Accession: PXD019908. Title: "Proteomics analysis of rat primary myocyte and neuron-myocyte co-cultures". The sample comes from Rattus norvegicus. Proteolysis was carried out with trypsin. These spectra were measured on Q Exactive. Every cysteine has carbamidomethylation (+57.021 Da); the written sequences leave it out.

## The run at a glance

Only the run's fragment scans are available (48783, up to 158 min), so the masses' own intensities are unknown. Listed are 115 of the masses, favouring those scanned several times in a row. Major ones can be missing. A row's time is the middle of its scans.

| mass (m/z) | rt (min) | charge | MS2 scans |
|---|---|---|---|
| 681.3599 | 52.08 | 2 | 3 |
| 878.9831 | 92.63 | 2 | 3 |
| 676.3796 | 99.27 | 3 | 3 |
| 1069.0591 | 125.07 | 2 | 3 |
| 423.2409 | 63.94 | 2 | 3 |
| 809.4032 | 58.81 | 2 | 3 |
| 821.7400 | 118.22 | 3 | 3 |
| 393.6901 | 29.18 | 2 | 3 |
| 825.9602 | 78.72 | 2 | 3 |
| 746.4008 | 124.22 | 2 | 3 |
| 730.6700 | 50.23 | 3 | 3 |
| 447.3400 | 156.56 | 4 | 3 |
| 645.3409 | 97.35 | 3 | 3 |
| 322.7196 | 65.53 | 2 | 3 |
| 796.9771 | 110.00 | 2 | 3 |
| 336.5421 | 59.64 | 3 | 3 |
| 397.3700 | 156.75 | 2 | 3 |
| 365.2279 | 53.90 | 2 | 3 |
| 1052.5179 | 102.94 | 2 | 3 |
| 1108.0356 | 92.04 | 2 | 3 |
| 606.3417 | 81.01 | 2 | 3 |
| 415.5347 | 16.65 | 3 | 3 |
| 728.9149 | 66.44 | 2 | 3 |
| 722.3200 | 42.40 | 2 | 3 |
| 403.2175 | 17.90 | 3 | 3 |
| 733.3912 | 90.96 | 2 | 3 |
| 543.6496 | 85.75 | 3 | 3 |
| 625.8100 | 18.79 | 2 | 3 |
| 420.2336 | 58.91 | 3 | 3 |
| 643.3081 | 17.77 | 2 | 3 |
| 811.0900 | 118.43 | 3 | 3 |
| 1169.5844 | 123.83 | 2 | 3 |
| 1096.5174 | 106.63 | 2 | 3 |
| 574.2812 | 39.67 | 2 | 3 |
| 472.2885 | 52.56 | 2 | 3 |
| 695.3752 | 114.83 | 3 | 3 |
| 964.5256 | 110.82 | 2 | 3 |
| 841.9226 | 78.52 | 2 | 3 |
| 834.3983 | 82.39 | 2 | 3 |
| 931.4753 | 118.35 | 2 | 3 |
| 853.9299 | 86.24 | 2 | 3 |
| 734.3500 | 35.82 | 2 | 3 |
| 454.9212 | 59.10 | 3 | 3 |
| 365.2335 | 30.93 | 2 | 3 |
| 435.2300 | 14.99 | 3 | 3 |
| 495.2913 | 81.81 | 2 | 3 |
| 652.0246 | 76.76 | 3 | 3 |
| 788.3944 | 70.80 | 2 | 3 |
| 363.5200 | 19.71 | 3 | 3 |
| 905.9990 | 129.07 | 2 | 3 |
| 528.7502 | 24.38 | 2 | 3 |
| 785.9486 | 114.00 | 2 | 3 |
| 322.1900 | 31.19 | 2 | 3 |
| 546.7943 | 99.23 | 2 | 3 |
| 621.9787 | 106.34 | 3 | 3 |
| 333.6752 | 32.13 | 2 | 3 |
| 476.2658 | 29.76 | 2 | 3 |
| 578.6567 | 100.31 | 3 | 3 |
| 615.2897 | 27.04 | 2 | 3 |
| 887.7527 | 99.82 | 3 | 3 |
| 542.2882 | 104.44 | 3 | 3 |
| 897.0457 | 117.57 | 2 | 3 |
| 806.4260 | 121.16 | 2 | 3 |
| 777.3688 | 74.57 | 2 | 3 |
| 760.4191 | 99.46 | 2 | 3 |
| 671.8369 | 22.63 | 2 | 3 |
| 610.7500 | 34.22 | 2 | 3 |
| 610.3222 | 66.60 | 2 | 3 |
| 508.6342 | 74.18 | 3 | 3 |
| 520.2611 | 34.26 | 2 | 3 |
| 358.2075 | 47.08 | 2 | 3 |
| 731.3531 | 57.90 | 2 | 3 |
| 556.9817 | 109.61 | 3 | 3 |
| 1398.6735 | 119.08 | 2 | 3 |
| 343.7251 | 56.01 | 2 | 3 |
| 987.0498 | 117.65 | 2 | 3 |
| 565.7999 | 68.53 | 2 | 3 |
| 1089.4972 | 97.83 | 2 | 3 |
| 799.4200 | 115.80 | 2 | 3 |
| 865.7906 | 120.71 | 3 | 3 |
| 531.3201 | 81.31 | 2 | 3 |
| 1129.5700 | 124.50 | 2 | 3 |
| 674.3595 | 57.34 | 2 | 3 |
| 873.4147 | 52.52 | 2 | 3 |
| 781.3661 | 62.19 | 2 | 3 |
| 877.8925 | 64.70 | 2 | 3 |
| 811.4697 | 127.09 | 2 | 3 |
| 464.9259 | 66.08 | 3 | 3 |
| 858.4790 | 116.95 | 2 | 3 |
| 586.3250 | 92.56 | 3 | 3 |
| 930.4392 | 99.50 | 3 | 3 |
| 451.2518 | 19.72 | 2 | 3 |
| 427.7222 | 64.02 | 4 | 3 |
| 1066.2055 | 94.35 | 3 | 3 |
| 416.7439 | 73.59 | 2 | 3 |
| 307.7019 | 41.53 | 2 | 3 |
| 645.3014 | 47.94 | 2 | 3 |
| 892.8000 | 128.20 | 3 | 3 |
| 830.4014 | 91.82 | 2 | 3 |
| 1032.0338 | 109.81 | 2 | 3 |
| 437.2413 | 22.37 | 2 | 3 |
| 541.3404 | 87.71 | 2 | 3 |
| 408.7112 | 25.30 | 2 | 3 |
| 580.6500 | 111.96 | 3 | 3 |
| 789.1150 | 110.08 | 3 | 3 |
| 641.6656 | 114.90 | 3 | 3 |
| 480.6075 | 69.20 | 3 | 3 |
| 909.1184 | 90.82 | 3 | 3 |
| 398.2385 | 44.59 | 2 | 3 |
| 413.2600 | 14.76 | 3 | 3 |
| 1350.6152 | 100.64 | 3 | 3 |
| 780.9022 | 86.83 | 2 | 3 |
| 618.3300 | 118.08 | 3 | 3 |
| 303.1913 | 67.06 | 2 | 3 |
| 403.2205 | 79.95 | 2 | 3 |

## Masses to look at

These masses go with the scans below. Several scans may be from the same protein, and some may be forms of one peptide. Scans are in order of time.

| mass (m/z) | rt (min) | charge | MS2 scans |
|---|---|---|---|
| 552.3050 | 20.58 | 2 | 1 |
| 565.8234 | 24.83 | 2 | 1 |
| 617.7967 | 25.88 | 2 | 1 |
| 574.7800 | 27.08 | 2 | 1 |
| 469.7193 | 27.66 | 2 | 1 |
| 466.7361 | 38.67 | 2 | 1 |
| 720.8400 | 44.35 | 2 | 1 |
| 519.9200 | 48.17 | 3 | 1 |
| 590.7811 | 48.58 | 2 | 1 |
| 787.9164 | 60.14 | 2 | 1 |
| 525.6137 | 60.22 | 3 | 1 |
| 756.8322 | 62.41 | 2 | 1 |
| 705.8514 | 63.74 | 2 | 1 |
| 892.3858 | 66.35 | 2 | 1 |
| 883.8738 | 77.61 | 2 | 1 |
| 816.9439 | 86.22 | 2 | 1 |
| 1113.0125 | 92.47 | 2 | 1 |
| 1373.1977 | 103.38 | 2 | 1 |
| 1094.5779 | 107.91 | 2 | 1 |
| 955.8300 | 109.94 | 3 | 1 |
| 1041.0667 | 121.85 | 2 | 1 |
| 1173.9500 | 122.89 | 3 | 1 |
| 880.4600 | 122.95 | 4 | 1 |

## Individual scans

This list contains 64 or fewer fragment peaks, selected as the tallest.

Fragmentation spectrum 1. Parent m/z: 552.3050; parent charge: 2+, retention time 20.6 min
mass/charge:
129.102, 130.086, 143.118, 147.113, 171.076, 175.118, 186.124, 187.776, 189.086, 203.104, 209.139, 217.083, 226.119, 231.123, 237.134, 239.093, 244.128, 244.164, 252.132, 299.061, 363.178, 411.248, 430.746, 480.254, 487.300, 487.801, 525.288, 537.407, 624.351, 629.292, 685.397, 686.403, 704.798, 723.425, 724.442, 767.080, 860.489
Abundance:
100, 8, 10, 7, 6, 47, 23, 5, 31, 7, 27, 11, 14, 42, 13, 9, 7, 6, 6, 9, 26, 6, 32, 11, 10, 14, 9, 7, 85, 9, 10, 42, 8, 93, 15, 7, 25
Marked peaks: y1 +R (175.118) | y3 +HV (411.248) | y4 +N (525.288) | y5 +V (624.351) | y6 +V (723.425) | y7 +H (860.489) | y7++ (430.746) | b2 +DK (244.128) | b4 +HV (480.254) | b2-H2O (226.119) | b3-H2O (363.178) | internal HV-CO (209.139) | internal HV (237.134)
Top hit: DKHVVNHVR
Conf.: near certain, 99%
From: Cathepsin O (Ctso, A0A8I6APT4)

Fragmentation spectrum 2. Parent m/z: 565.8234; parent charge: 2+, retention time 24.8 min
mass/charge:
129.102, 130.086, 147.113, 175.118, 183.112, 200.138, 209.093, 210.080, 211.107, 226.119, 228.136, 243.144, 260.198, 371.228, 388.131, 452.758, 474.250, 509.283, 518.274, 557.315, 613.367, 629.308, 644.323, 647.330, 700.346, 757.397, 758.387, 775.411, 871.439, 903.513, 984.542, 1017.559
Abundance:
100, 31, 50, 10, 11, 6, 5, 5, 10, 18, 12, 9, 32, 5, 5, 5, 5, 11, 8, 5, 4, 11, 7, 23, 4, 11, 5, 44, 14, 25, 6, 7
Marked peaks: y1 +K (147.113) | y2 +L (260.198) | y4 +EE (518.274) | y5 +E (647.330) | y6 +K (775.411) | y7 +K (903.513) | y8 +N (1017.559) | y8++ (509.283) | b2 +LN (228.136) | b5 +KKE (613.367) | b7 +EE (871.439) | b8 +L (984.542) | y1-H2O (129.102) | y1-NH3 (130.086) | y3-H2O (371.228) | y5-H2O (629.308) | y6-H2O (757.397) | y6-NH3 (758.387) | b2-NH3 (211.107) | a2 (200.138) | precursor-NH3++ (557.315) | internal NK (243.144)
Top hit: LNKKEEELK
Conf.: near certain, 99%
From: Gap junction alpha-1 protein (Gja1, P08050)

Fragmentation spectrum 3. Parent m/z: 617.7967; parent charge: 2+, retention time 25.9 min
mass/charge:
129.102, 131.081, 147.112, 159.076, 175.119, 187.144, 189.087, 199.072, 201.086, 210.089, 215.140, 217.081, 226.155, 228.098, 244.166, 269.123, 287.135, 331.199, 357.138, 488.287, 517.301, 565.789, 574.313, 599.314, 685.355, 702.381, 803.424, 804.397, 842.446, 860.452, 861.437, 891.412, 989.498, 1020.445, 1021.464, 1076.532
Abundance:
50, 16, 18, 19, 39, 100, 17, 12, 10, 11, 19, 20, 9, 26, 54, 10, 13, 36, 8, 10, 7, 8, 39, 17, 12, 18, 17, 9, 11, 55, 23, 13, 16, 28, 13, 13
Marked peaks: y1 +K (147.112) | y2 +P (244.166) | y3 +S (331.199) | y5 +SV (517.301) | y6 +G (574.313) | y7 +Q (702.381) | y8 +T (803.424) | y9 +G (860.452) | y10 +E (989.498) | y11 +S (1076.532) | b2 +AS (159.076) | y1-H2O (129.102) | y2-H2O (226.155) | y7-NH3 (685.355) | y9-H2O (842.446) | b3-H2O (228.098) | b4-H2O (357.138) | a2 (131.081) | internal SE-CO (189.087) | internal SE-H2O (199.072) | internal SE (217.081) | internal GTQ-H2O (269.123) | internal GTQ (287.135)
Top hit: ASSEGTQGSVSPK
Conf.: near certain, 99%
From: LIM domain binding 3 (Ldb3, A0A096MJ01)

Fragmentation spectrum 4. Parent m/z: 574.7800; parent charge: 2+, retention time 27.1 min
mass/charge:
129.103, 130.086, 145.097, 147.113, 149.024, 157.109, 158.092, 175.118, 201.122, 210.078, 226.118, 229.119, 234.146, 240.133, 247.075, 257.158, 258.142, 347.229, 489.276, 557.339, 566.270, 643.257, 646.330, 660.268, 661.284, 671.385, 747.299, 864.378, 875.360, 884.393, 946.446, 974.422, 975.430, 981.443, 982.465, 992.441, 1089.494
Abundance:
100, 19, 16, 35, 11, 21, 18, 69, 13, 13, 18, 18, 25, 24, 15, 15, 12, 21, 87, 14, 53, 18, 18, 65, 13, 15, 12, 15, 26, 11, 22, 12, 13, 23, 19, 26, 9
Marked peaks: y1 +R (175.118) | y4 +SQV (489.276) | y7 +EMD (864.378) | y8 +Q (992.441) | b5 (660.268) | b6 +S (747.299) | b7 +Q (875.360) | b8 +V (974.422) | y1-NH3 (158.092) | y2-NH3 (257.158) | y8-NH3 (975.430) | b5-NH3 (643.257) | precursor-NH3++ (566.270)
Top hit: RQEMDSQVR
Conf.: very likely, 90%
From: Huntingtin interacting protein 1 (Hip1, A0A8I6GA90)

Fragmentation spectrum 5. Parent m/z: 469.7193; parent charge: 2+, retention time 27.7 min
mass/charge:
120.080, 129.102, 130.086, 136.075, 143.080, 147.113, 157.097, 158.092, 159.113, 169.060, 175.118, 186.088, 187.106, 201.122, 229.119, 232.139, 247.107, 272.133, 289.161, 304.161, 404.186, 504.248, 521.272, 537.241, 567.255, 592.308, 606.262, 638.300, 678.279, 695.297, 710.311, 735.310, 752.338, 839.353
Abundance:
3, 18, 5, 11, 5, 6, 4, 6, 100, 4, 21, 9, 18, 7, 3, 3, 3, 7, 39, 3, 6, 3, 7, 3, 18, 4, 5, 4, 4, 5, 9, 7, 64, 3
Marked peaks: y1 +R (175.118) | y2 +N (289.161) | y3 +D (404.186) | y4 +Y (567.255) | y5 +Q (695.297) | y6 +G (752.338) | b2 +SV (187.106) | y1-NH3 (158.092) | y2-NH3 (272.133) | y5-NH3 (678.279) | y6-NH3 (735.310) | a2 (159.113) | internal VG-CO (129.102) | internal VG (157.097) | internal GQ (186.088) | Y immonium (136.075)
Top hit: SVGQYDNR
Conf.: near certain, 99%
From: cAMP-dependent protein kinase type II-alpha regulatory subunit (Prkar2a, P12368)

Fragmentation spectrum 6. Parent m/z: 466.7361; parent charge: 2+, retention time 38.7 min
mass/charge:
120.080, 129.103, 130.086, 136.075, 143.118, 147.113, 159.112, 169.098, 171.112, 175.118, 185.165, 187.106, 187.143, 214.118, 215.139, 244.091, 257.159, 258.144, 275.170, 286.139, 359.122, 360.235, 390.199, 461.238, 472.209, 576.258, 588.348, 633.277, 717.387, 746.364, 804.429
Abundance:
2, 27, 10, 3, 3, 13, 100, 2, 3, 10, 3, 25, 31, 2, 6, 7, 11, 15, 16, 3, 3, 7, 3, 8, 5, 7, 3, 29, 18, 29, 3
Marked peaks: y1 +K (147.113) | y2 +Q (275.170) | y3 +D (390.199) | y4 +A (461.238) | y5 +D (576.258) | y6 +G (633.277) | y7 +L (746.364) | b2 +SV (187.106) | y1-H2O (129.103) | y1-NH3 (130.086) | y2-H2O (257.159) | y2-NH3 (258.144) | b2-H2O (169.098) | a2 (159.112) | internal LG-CO (143.118) | internal LG (171.112) | internal DQ (244.091) | internal LGD (286.139)
Top hit: SVLGDADQK
Conf.: near certain, 99%
From: Alanine--tRNA ligase, cytoplasmic (Aars1, P50475)

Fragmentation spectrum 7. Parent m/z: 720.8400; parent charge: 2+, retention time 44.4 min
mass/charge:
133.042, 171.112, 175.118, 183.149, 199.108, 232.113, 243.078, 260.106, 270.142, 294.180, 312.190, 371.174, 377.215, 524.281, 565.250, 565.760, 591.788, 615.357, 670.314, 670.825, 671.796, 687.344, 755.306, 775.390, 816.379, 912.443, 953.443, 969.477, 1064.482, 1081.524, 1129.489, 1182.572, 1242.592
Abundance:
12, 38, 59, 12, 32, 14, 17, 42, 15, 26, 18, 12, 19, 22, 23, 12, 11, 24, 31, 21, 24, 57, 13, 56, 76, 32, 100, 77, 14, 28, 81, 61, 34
Marked peaks: y1 +R (175.118) | y5 (615.357) | y6 +C (775.390) | y7 +H (912.443) | y8 +G (969.477) | y9 +C (1129.489) | y9++ (565.250) | y10 +L (1242.592) | y11++ +P (670.314) | b2 +TP (199.108) | b3 +L (312.190) | b3-H2O (294.180) | a2 (171.112) | internal PLC (371.174) | C(cam) immonium (133.042)
Top hit: TPLCGHCNNVIR
Conf.: near certain, 99%
From: LIM domain binding 3 (Ldb3, A0A096MJ01)

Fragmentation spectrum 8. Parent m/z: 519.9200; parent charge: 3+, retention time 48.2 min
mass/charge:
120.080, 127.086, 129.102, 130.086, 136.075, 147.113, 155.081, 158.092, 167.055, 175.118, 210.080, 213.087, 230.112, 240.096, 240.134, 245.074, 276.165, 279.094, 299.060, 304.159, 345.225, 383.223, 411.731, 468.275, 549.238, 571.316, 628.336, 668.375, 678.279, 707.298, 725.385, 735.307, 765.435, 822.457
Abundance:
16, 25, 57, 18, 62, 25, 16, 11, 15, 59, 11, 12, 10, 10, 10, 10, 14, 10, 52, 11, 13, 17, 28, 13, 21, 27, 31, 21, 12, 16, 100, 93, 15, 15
Marked peaks: y1 +R (175.118) | y3 +GL (345.225) | y5 +PE (571.316) | y6 +G (628.336) | y7 +P (725.385) | y8 +P (822.457) | y8++ (411.731) | b5 (549.238) | b6 +E (678.279) | b7 +G (735.307) | y1-NH3 (158.092) | internal GP-CO (127.086) | internal GP (155.081) | internal DE (245.074) | Y immonium (136.075)
Top hit: GYRGDEGPPGPEGLR as its M+1 isotope
Conf.: near certain, 99%
From: Collagen alpha-1(VI) chain (Col6a1, D3ZUL3)

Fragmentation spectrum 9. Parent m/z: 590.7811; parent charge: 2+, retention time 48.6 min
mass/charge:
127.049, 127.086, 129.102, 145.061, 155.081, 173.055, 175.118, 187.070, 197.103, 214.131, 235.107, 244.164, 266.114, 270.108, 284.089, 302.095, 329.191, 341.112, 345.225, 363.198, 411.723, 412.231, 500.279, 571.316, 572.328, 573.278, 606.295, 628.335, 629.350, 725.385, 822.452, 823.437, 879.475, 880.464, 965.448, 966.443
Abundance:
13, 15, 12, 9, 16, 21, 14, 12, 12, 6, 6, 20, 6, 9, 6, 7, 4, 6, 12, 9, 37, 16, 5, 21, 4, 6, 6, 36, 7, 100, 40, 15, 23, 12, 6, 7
Marked peaks: y1 +R (175.118) | y3 +GL (345.225) | y5 +PE (571.316) | y6 +G (628.335) | y7 +P (725.385) | y7++ (363.198) | y8 +P (822.452) | y8++ (411.723) | y9 +G (879.475) | b2 +GD (173.055) | b3 +E (302.095) | b3-H2O (284.089) | b4-H2O (341.112) | a2 (145.061) | internal GP-CO (127.086) | internal GP (155.081) | internal EG (187.070)
Top hit: GDEGPPGPEGLR
Conf.: near certain, 99%
From: Collagen alpha-1(VI) chain (Col6a1, D3ZUL3)

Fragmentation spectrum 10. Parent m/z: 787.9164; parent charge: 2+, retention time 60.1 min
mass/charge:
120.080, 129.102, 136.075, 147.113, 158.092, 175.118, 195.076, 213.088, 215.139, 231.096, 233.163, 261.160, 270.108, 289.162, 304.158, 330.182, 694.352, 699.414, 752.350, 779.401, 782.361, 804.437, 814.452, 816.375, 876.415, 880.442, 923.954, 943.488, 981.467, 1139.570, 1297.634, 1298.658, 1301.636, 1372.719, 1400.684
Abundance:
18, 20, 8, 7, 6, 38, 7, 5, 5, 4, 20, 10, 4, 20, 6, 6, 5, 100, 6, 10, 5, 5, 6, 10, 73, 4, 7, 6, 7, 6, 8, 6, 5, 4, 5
Marked peaks: y1 +R (175.118) | y6 (699.414) | y7 +D (814.452) | y8 +E (943.488) | b2 +FL (261.160) | b8 (876.415) | b12 (1301.636) | y1-NH3 (158.092) | y10-NH3 (1139.570) | y12-NH3 (1297.634) | b3-H2O (330.182) | a2 (233.163) | precursor-NH3++ (779.401) | internal DP (213.088) | F immonium (120.080)
Top hit: FLSAGREDPTQVVR
Conf.: very likely, 90%
From: Collagen alpha-1(VI) chain (Col6a1, D3ZUL3)

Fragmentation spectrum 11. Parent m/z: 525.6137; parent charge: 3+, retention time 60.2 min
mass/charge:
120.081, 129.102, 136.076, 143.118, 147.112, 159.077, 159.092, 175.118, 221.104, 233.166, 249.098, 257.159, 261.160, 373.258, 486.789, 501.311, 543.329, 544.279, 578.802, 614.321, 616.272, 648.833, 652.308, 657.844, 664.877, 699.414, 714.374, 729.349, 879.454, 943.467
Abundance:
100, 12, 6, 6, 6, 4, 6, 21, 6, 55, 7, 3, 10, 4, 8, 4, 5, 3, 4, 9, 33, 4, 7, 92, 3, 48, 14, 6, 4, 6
The same neutral mass as scan 10, in a different charge state and at about the same time. The peaks in common include scan 10's b2, y1, y6 and y8.
Marked peaks: y1 +R (175.118) | y3 +VV (373.258) | y4 +Q (501.311) | y6 +PT (699.414) | y8 +ED (943.467) | y10++ +GR (578.802) | y11++ +A (614.321) | y12++ +S (657.844) | y13++ +L (714.374) | b2 +FL (261.160) | y2-NH3 (257.159) | y12-H2O++ (648.833) | a2 (233.166) | internal SA (159.077) | F immonium (120.081)
Top hit: FLSAGREDPTQVVR
Conf.: near certain, 99%
From: Collagen alpha-1(VI) chain (Col6a1, D3ZUL3)

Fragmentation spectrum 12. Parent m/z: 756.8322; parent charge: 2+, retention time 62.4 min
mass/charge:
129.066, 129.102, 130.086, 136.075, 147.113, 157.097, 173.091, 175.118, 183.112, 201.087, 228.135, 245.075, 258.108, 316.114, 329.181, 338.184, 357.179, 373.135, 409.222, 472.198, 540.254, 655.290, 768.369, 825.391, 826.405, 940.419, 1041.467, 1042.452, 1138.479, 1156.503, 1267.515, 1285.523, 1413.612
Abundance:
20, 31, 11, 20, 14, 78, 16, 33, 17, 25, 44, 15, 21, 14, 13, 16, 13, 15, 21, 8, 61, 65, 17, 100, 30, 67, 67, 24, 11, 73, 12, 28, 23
Marked peaks: y1 +R (175.118) | y2 +Y (338.184) | y3 +A (409.222) | y4 +M (540.254) | y5 +D (655.290) | y6 +I (768.369) | y7 +G (825.391) | y8 +D (940.419) | y9 +T (1041.467) | y10 +D (1156.503) | y11 +E (1285.523) | y13 +GA (1413.612) | b2 +VG (157.097) | b3 +A (228.135) | b4 +E (357.179) | b5 +D (472.198) | y10-H2O (1138.479) | y11-H2O (1267.515) | a2 (129.102) | a4 (329.181) | internal GA (129.066) | internal AE-CO (173.091) | internal AE (201.087) | internal ED (245.075) | internal GAE (258.108) | internal AED (316.114) | internal GAED (373.135) | Y immonium (136.075)
Top hit: VGAEDTDGIDMAYR
Conf.: near certain, 99%
From: Alanine--tRNA ligase, cytoplasmic (Aars1, P50475)

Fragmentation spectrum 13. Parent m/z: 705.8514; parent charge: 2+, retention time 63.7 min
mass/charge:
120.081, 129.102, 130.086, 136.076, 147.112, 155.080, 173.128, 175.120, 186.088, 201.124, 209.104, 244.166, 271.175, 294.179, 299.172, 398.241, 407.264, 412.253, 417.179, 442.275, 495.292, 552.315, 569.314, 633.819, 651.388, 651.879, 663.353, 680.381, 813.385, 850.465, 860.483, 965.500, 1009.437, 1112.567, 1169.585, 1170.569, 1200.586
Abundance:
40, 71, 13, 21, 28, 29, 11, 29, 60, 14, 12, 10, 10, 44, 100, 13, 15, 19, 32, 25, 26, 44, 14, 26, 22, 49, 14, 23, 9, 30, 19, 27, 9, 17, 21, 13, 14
Marked peaks: y1 +K (147.112) | y2 +P (244.166) | y4 +PG (398.241) | y5 +P (495.292) | y6 +G (552.315) | y7 +Q (680.381) | y9 +GI (850.465) | y10 +D (965.500) | y11 +F (1112.567) | y12 +G (1169.585) | y13++ +P (633.819) | y1-H2O (129.102) | y1-NH3 (130.086) | y7-NH3 (663.353) | internal GIQ (299.172) | F immonium (120.081)
Top hit: GSPGFDGIQGPPGPK
Conf.: near certain, 99%
From: Collagen alpha-1(VI) chain (Col6a1, D3ZUL3)

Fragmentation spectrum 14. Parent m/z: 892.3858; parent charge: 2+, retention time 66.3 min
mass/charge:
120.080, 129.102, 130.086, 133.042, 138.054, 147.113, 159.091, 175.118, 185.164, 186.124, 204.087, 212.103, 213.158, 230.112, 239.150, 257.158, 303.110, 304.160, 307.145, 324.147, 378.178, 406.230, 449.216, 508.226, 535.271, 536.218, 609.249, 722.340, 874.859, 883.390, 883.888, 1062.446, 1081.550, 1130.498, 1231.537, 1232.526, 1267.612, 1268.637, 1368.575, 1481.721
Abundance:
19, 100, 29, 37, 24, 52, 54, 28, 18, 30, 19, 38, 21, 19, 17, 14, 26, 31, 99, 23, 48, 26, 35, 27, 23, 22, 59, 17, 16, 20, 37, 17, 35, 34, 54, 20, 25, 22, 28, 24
Marked peaks: y1 +K (147.113) | y2 +C (307.145) | y3 +A (378.178) | y4 +A (449.216) | y5 +C (609.249) | y6 +I (722.340) | y9 +TCF (1130.498) | y10 +T (1231.537) | y11 +H (1368.575) | b2 +QT (230.112) | b8 (1062.446) | y1-H2O (129.102) | y1-NH3 (130.086) | b2-H2O (212.103) | b4-NH3 (536.218) | precursor-H2O++ (883.390) | precursor-NH3++ (883.888) | internal CAA (303.110) | internal WH (324.147) | F immonium (120.080) | C(cam) immonium (133.042) | W immonium (159.091)
Top hit: QTWHTTCFICAACK
Conf.: near certain, 99%
From: LIM domain binding 3 (Ldb3, A0A096MJ01)

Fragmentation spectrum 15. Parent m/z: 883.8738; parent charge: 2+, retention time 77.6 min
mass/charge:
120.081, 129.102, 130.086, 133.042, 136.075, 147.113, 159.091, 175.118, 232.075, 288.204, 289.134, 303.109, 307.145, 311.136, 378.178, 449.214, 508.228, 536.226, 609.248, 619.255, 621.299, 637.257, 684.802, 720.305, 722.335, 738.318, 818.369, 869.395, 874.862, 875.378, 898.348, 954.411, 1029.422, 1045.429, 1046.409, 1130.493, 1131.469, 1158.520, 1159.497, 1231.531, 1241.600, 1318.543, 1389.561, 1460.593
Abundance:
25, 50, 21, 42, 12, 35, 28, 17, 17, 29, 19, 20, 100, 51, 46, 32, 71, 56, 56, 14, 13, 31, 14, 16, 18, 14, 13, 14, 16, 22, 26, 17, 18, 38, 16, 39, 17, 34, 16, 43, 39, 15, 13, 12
Relative to scan 14, the neutral mass is about 17.02 Da lighter. Recurring here: that scan's y1, y2, y3, y4, y5, y6, y9 and y10. Moved by the same mass: scan 14's b8 to 1045.429.
Marked peaks: y1 +K (147.113) | y2 +C (307.145) | y3 +A (378.178) | y4 +A (449.214) | y5 +C (609.248) | y6 +I (722.335) | y7 +F (869.395) | y8 +C (1029.422) | y9 +T (1130.493) | y10 +T (1231.531) | y11++ +H (684.802) | b4 (536.226) | b6 +TT (738.318) | b7 +C (898.348) | b8 +F (1045.429) | b9 +I (1158.520) | b10 +C (1318.543) | b11 +A (1389.561) | b12 +A (1460.593) | y1-H2O (129.102) | y1-NH3 (130.086) | y2-H2O (289.134) | b5-H2O (619.255) | b6-H2O (720.305) | a4 (508.228) | precursor-H2O++ (874.862) | precursor-NH3++ (875.378) | internal CA (232.075) | internal CAA (303.109) | F immonium (120.081) | C(cam) immonium (133.042) | W immonium (159.091)
Top hit: (-17.03)-QTWHTTCFICAACK
Conf.: near certain, 99%
From: LIM domain binding 3 (Ldb3, A0A096MJ01)

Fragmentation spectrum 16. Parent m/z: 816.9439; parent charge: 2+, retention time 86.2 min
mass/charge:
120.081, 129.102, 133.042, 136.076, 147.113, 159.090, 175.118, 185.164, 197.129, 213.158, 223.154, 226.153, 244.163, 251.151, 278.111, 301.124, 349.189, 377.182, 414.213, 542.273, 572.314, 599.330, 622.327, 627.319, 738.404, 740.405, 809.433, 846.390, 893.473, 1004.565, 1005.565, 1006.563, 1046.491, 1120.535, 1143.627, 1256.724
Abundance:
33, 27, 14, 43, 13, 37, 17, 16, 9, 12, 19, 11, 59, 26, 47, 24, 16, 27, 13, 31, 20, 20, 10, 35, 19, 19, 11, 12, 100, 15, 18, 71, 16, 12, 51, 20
Marked peaks: y1 +R (175.118) | y5 (622.327) | y8 +GTI (893.473) | y9 +I (1006.563) | y10 +H (1143.627) | y10++ (572.314) | y11 +L (1256.724) | b3 +GGY (278.111) | b4 +V (377.182) | b6 +LH (627.319) | b7 +I (740.405) | a6 (599.330) | internal VL-CO (185.164) | internal VL (213.158) | internal LH-CO (223.154) | internal LH (251.151) | Y immonium (136.076)
Top hit: GGYVLHIGTIYGNLR
Conf.: near certain, 99%
From: Alanine--tRNA ligase, cytoplasmic (Aars1, P50475)

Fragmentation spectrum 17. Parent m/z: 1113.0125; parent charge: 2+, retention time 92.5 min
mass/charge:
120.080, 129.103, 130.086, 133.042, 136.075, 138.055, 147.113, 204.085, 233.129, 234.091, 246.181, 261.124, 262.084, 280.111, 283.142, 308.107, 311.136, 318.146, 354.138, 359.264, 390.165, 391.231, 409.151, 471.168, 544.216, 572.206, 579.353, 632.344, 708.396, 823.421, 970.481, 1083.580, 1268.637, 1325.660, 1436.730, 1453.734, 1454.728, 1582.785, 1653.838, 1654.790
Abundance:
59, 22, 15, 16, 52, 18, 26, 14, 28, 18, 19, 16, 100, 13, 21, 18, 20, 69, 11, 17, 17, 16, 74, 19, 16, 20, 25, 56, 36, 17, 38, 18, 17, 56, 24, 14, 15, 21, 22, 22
Marked peaks: y1 +K (147.113) | y2 +V (246.181) | y3 +L (359.264) | y5 +GY (579.353) | y6 +E (708.396) | y7 +D (823.421) | y8 +F (970.481) | y9 +I (1083.580) | y11 +GQ (1268.637) | y12 +G (1325.660) | y13 +Q (1453.734) | y14 +E (1582.785) | y15 +A (1653.838) | b2 +TC (262.084) | b3 +F (409.151) | y1-H2O (129.103) | y1-NH3 (130.086) | y13-NH3 (1436.730) | a2 (234.091) | internal CF-CO (280.111) | internal CF (308.107) | internal CFY (471.168) | F immonium (120.080) | C(cam) immonium (133.042) | Y immonium (136.075) | y13 13C (1454.728)
Top hit: TCFYAEQGGQIFDEGYLVK
Conf.: near certain, 99%
From: Alanine--tRNA ligase, cytoplasmic (Aars1, P50475)

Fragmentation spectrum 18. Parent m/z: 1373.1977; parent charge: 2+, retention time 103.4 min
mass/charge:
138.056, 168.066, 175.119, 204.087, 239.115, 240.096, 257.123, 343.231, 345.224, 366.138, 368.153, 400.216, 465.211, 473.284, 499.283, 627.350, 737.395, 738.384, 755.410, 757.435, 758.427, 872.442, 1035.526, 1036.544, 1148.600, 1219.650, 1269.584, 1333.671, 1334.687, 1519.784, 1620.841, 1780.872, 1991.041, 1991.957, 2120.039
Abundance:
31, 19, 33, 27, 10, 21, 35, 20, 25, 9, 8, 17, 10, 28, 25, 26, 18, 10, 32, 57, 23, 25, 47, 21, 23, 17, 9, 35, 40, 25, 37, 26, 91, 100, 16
Marked peaks: y1 +R (175.119) | y3 +GL (345.224) | y4 +Q (473.284) | y7 +NAV (757.435) | y8 +D (872.442) | y9 +Y (1035.526) | y10 +I (1148.600) | y11 +A (1219.650) | y12 +N (1333.671) | y14 +SV (1519.784) | y15 +T (1620.841) | y16 +C (1780.872) | y18 +PL (1991.041) | b5 (499.283) | b6 +Q (627.350) | b7 +Q (755.410) | b7-H2O (737.395) | b7-NH3 (738.384) | internal QQ (257.123)
Top hit: VTGLQQQPLCTSVNAIYDNAVQGLR
Conf.: near certain, 99%
From: Leucine-rich repeat-containing protein 59 (Lrrc59, Q5RJR8)

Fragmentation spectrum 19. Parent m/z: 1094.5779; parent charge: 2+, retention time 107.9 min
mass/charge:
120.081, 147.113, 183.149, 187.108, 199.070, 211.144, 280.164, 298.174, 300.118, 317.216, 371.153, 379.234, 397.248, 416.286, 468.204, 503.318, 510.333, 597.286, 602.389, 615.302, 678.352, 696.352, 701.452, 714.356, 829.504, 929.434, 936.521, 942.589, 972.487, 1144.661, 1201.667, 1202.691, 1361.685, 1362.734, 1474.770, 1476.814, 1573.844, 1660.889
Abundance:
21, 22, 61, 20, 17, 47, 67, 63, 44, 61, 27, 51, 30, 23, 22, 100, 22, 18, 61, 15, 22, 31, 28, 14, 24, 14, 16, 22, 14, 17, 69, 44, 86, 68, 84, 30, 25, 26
Marked peaks: y1 +K (147.113) | y3 +GI (317.216) | y4 +V (416.286) | y5 +S (503.318) | y6 +V (602.389) | y7 +V (701.452) | y8 +Q (829.504) | y9 +I (942.589) | y11 +SD (1144.661) | y12 +G (1201.667) | y13 +C (1361.685) | y14 +L (1474.770) | y15 +V (1573.844) | y16 +S (1660.889) | b6 (615.302) | b7 +V (714.356) | b2-H2O (199.070) | b3-H2O (300.118) | b6-H2O (597.286) | b7-H2O (696.352) | internal PL-CO (183.149) | internal SV (187.108) | internal PL (211.144) | internal PLS-H2O (280.164) | internal PLS (298.174)
Top hit: DTTPLSVLCGSDIQVVSVGIK
Conf.: near certain, 99%
From: Collagen alpha-1(VI) chain (Col6a1, D3ZUL3)

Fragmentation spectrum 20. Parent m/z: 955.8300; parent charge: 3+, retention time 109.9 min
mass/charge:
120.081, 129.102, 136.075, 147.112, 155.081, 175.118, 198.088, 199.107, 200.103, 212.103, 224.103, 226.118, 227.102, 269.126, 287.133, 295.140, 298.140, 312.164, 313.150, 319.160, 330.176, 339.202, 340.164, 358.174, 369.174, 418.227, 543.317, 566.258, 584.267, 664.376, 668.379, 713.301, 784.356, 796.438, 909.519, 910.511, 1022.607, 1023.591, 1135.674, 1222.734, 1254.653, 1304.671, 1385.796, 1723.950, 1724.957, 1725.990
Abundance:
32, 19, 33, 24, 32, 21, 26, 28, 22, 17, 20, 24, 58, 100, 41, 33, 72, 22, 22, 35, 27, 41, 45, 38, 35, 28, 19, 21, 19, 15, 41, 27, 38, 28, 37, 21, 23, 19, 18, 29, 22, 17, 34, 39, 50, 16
Marked peaks: y1 +K (147.112) | y3 +GD (319.160) | y4 +V (418.227) | y6 +HL (668.379) | y7 +Q (796.438) | y8 +L (909.519) | y9 +L (1022.607) | y10 +L (1135.674) | y11 +S (1222.734) | y12 +Y (1385.796) | y15 +PLQ(+0.98) (1724.957) | y24++ (1254.653) | b3 +AGA (200.103) | b4 +S (287.133) | b5 +A (358.174) | b7 +PE (584.267) | y1-H2O (129.102) | b4-H2O (269.126) | b5-H2O (340.164) | b7-H2O (566.258) | a5 (330.176) | internal PE-CO (199.107) | internal PE (227.102) | internal APE (298.140) | internal APEA (369.174) | Y immonium (136.075)
Top hit: AGASAPEAAGSAEAPLQ(+0.98)YSLLLQHLVGDK
Conf.: toss-up, 45%
Also possible: AGASAPEAAGSAEAPLQYSLLLQHLVGDK as its M+1 isotope - toss-up, 45%
From: Mitochondrial import inner membrane translocase subunit Tim22 (Timm22, Q9JKW1)

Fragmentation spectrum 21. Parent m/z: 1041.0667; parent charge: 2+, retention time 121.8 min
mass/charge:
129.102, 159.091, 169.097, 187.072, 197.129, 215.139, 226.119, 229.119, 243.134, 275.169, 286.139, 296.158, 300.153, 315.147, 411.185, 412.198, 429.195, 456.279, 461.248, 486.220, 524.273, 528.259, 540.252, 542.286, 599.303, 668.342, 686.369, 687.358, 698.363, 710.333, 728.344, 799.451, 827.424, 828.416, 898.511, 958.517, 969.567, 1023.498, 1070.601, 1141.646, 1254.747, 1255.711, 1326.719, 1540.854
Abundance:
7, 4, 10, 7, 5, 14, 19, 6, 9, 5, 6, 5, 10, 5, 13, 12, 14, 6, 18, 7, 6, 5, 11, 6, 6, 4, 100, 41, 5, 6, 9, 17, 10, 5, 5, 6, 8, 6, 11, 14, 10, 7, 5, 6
Marked peaks: y2 +QK (275.169) | y3 +W (461.248) | y5 +PQ (686.369) | y6 +I (799.451) | y7 +V (898.511) | y8 +A (969.567) | y9 +T (1070.601) | y10 +A (1141.646) | b2 +EI (243.134) | b4 +AD (429.195) | b5 +L (542.286) | b6 +G (599.303) | b7 +E (728.344) | b8 +V (827.424) | y1-H2O (129.102) | b3-H2O (296.158) | b4-H2O (411.185) | b5-H2O (524.273) | b7-H2O (710.333) | a2 (215.139) | internal AD (187.072) | internal PQ (226.119) | internal DL (229.119) | internal DLG (286.139) | internal IAD (300.153) | internal QW (315.147) | internal PQW (412.198) | W immonium (159.091)
Top hit: EIADLGEVLATAVIPQWQK
Conf.: near certain, 99%
From: Alanine--tRNA ligase, cytoplasmic (Aars1, P50475)

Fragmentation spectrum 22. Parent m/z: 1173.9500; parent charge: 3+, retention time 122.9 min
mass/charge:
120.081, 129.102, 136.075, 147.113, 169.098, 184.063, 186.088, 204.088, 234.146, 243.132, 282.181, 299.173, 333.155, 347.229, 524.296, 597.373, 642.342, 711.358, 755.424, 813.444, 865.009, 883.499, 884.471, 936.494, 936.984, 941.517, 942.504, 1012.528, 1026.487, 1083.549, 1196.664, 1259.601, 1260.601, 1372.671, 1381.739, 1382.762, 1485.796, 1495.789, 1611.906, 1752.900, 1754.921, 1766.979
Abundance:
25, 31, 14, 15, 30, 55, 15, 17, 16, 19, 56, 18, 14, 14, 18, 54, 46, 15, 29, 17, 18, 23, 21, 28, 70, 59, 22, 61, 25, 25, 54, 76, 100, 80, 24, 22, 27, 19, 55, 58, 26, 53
Marked peaks: y1 +K (147.113) | y2 +S (234.146) | y3 +L (347.229) | y5 +HL (597.373) | y7 +TD (813.444) | y8 +A (884.471) | y9 +G (941.517) | y12 +SCA (1259.601) | y13 +I (1372.671) | y14 +L (1485.796) | y17 +PAL (1766.979) | b6 (642.342) | b7 +I (755.424) | b8 +Q (883.499) | b9 +E (1012.528) | b10 +A (1083.549) | b11 +L (1196.664) | b13 +GQ (1381.739) | b16 +LEE (1752.900) | y1-H2O (129.102) | internal PA (169.098) | internal GQ (186.088) | internal EL (243.132) | internal PAL (282.181) | internal LGQ (299.173) | y12 13C (1260.601)
Top hit: KAAELEIQEALGQLEEPALLISCAGATDHLLSK as its M+1 isotope
Conf.: near certain, 99%
From: Huntingtin interacting protein 1 (Hip1, A0A8I6GA90)

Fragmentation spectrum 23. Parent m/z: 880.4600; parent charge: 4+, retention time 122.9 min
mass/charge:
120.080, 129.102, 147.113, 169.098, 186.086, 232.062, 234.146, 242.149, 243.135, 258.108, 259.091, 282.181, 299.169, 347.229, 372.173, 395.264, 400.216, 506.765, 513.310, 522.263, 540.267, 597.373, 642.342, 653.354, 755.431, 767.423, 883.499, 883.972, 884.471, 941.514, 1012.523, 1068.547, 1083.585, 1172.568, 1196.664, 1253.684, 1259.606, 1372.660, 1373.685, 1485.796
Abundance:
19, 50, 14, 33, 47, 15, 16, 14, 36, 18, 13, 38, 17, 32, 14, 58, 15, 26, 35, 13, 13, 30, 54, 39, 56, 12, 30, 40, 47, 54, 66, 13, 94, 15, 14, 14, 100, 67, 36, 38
Marked peaks: y1 +K (147.113) | y2 +S (234.146) | y3 +L (347.229) | y5 +HL (597.373) | y8 +ATD (884.471) | y9 +G (941.514) | y11 +CA (1172.568) | y12 +S (1259.606) | y14 +LI (1485.796) | y17++ +PAL (883.972) | b4 (400.216) | b5 +L (513.310) | b6 +E (642.342) | b7 +I (755.431) | b8 +Q (883.499) | b9 +E (1012.523) | b9++ (506.765) | b10 +A (1083.585) | b11 +L (1196.664) | b12 +G (1253.684) | y1-H2O (129.102) | y26-H2O++ (1373.685) | internal PA (169.098) | internal GQ (186.086) | internal IQ (242.149) | internal EL (243.135) | internal QE (258.108) | internal EE (259.091) | internal PAL (282.181) | internal PALL (395.264)
Top hit: KAAELEIQEALGQLEEPALLISCAGATDHLLSK
Conf.: near certain, 99%
From: Huntingtin interacting protein 1 (Hip1, A0A8I6GA90)

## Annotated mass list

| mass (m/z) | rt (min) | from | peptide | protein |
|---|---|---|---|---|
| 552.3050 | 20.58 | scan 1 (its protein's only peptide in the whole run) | DKHVVNHVR | Ctso (rests on one peptide) |
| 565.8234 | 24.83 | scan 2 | LNKKEEELK | Gja1 |
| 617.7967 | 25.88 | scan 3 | ASSEGTQGSVSPK | Ldb3 |
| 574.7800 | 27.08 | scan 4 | RQEMDSQVR | Hip1 |
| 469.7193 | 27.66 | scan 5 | SVGQYDNR | Prkar2a |
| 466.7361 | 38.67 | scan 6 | SVLGDADQK | Aars1 |
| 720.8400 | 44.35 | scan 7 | TPLCGHCNNVIR | Ldb3 |
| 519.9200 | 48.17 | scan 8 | GYRGDEGPPGPEGLR as its M+1 isotope | Col6a1 |
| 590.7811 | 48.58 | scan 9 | GDEGPPGPEGLR | Col6a1 |
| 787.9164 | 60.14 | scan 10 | FLSAGREDPTQVVR | Col6a1 |
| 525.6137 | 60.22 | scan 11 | FLSAGREDPTQVVR | Col6a1 |
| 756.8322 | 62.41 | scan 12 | VGAEDTDGIDMAYR | Aars1 |
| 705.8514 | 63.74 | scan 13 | GSPGFDGIQGPPGPK | Col6a1 |
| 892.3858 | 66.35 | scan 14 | QTWHTTCFICAACK | Ldb3 |
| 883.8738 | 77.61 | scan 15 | (-17.03)-QTWHTTCFICAACK | Ldb3 |
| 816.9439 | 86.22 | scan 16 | GGYVLHIGTIYGNLR | Aars1 |
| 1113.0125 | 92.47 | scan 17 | TCFYAEQGGQIFDEGYLVK | Aars1 |
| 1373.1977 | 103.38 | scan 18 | VTGLQQQPLCTSVNAIYDNAVQGLR | Lrrc59 |
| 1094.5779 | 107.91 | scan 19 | DTTPLSVLCGSDIQVVSVGIK | Col6a1 |
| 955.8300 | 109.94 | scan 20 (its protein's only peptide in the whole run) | AGASAPEAAGSAEAPLQ(+0.98)YSLLLQHLVGDK (uncertain) | Timm22 (rests on one peptide) |
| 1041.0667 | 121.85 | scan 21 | EIADLGEVLATAVIPQWQK | Aars1 |
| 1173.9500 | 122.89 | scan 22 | KAAELEIQEALGQLEEPALLISCAGATDHLLSK as its M+1 isotope | Hip1 |
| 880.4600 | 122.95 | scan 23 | KAAELEIQEALGQLEEPALLISCAGATDHLLSK | Hip1 |

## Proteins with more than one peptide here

- Scans 3, 7, 14 and 15: 3 peptides of LIM domain binding 3 (Ldb3, A0A096MJ01). These scans cover residues 217-229, 592-603 and 671-684 of its 771 residues.
- Scans 4, 22 and 23: 2 peptides of Huntingtin interacting protein 1 (Hip1, A0A8I6GA90). These scans cover residues 629-661 and 979-987 of its 1038 residues.
- Scans 6, 12, 16, 17 and 21: 5 peptides of Alanine--tRNA ligase, cytoplasmic (Aars1, P50475). These scans cover residues 283-296, 532-550, 570-584, 617-625 and 794-812 of its 968 residues.
- Scans 8, 9, 10, 11, 13 and 19: 5 peptides of Collagen alpha-1(VI) chain (Col6a1, D3ZUL3). These scans cover residues 355-369, 484-498, 745-765 and 865-878 of its 1034 residues.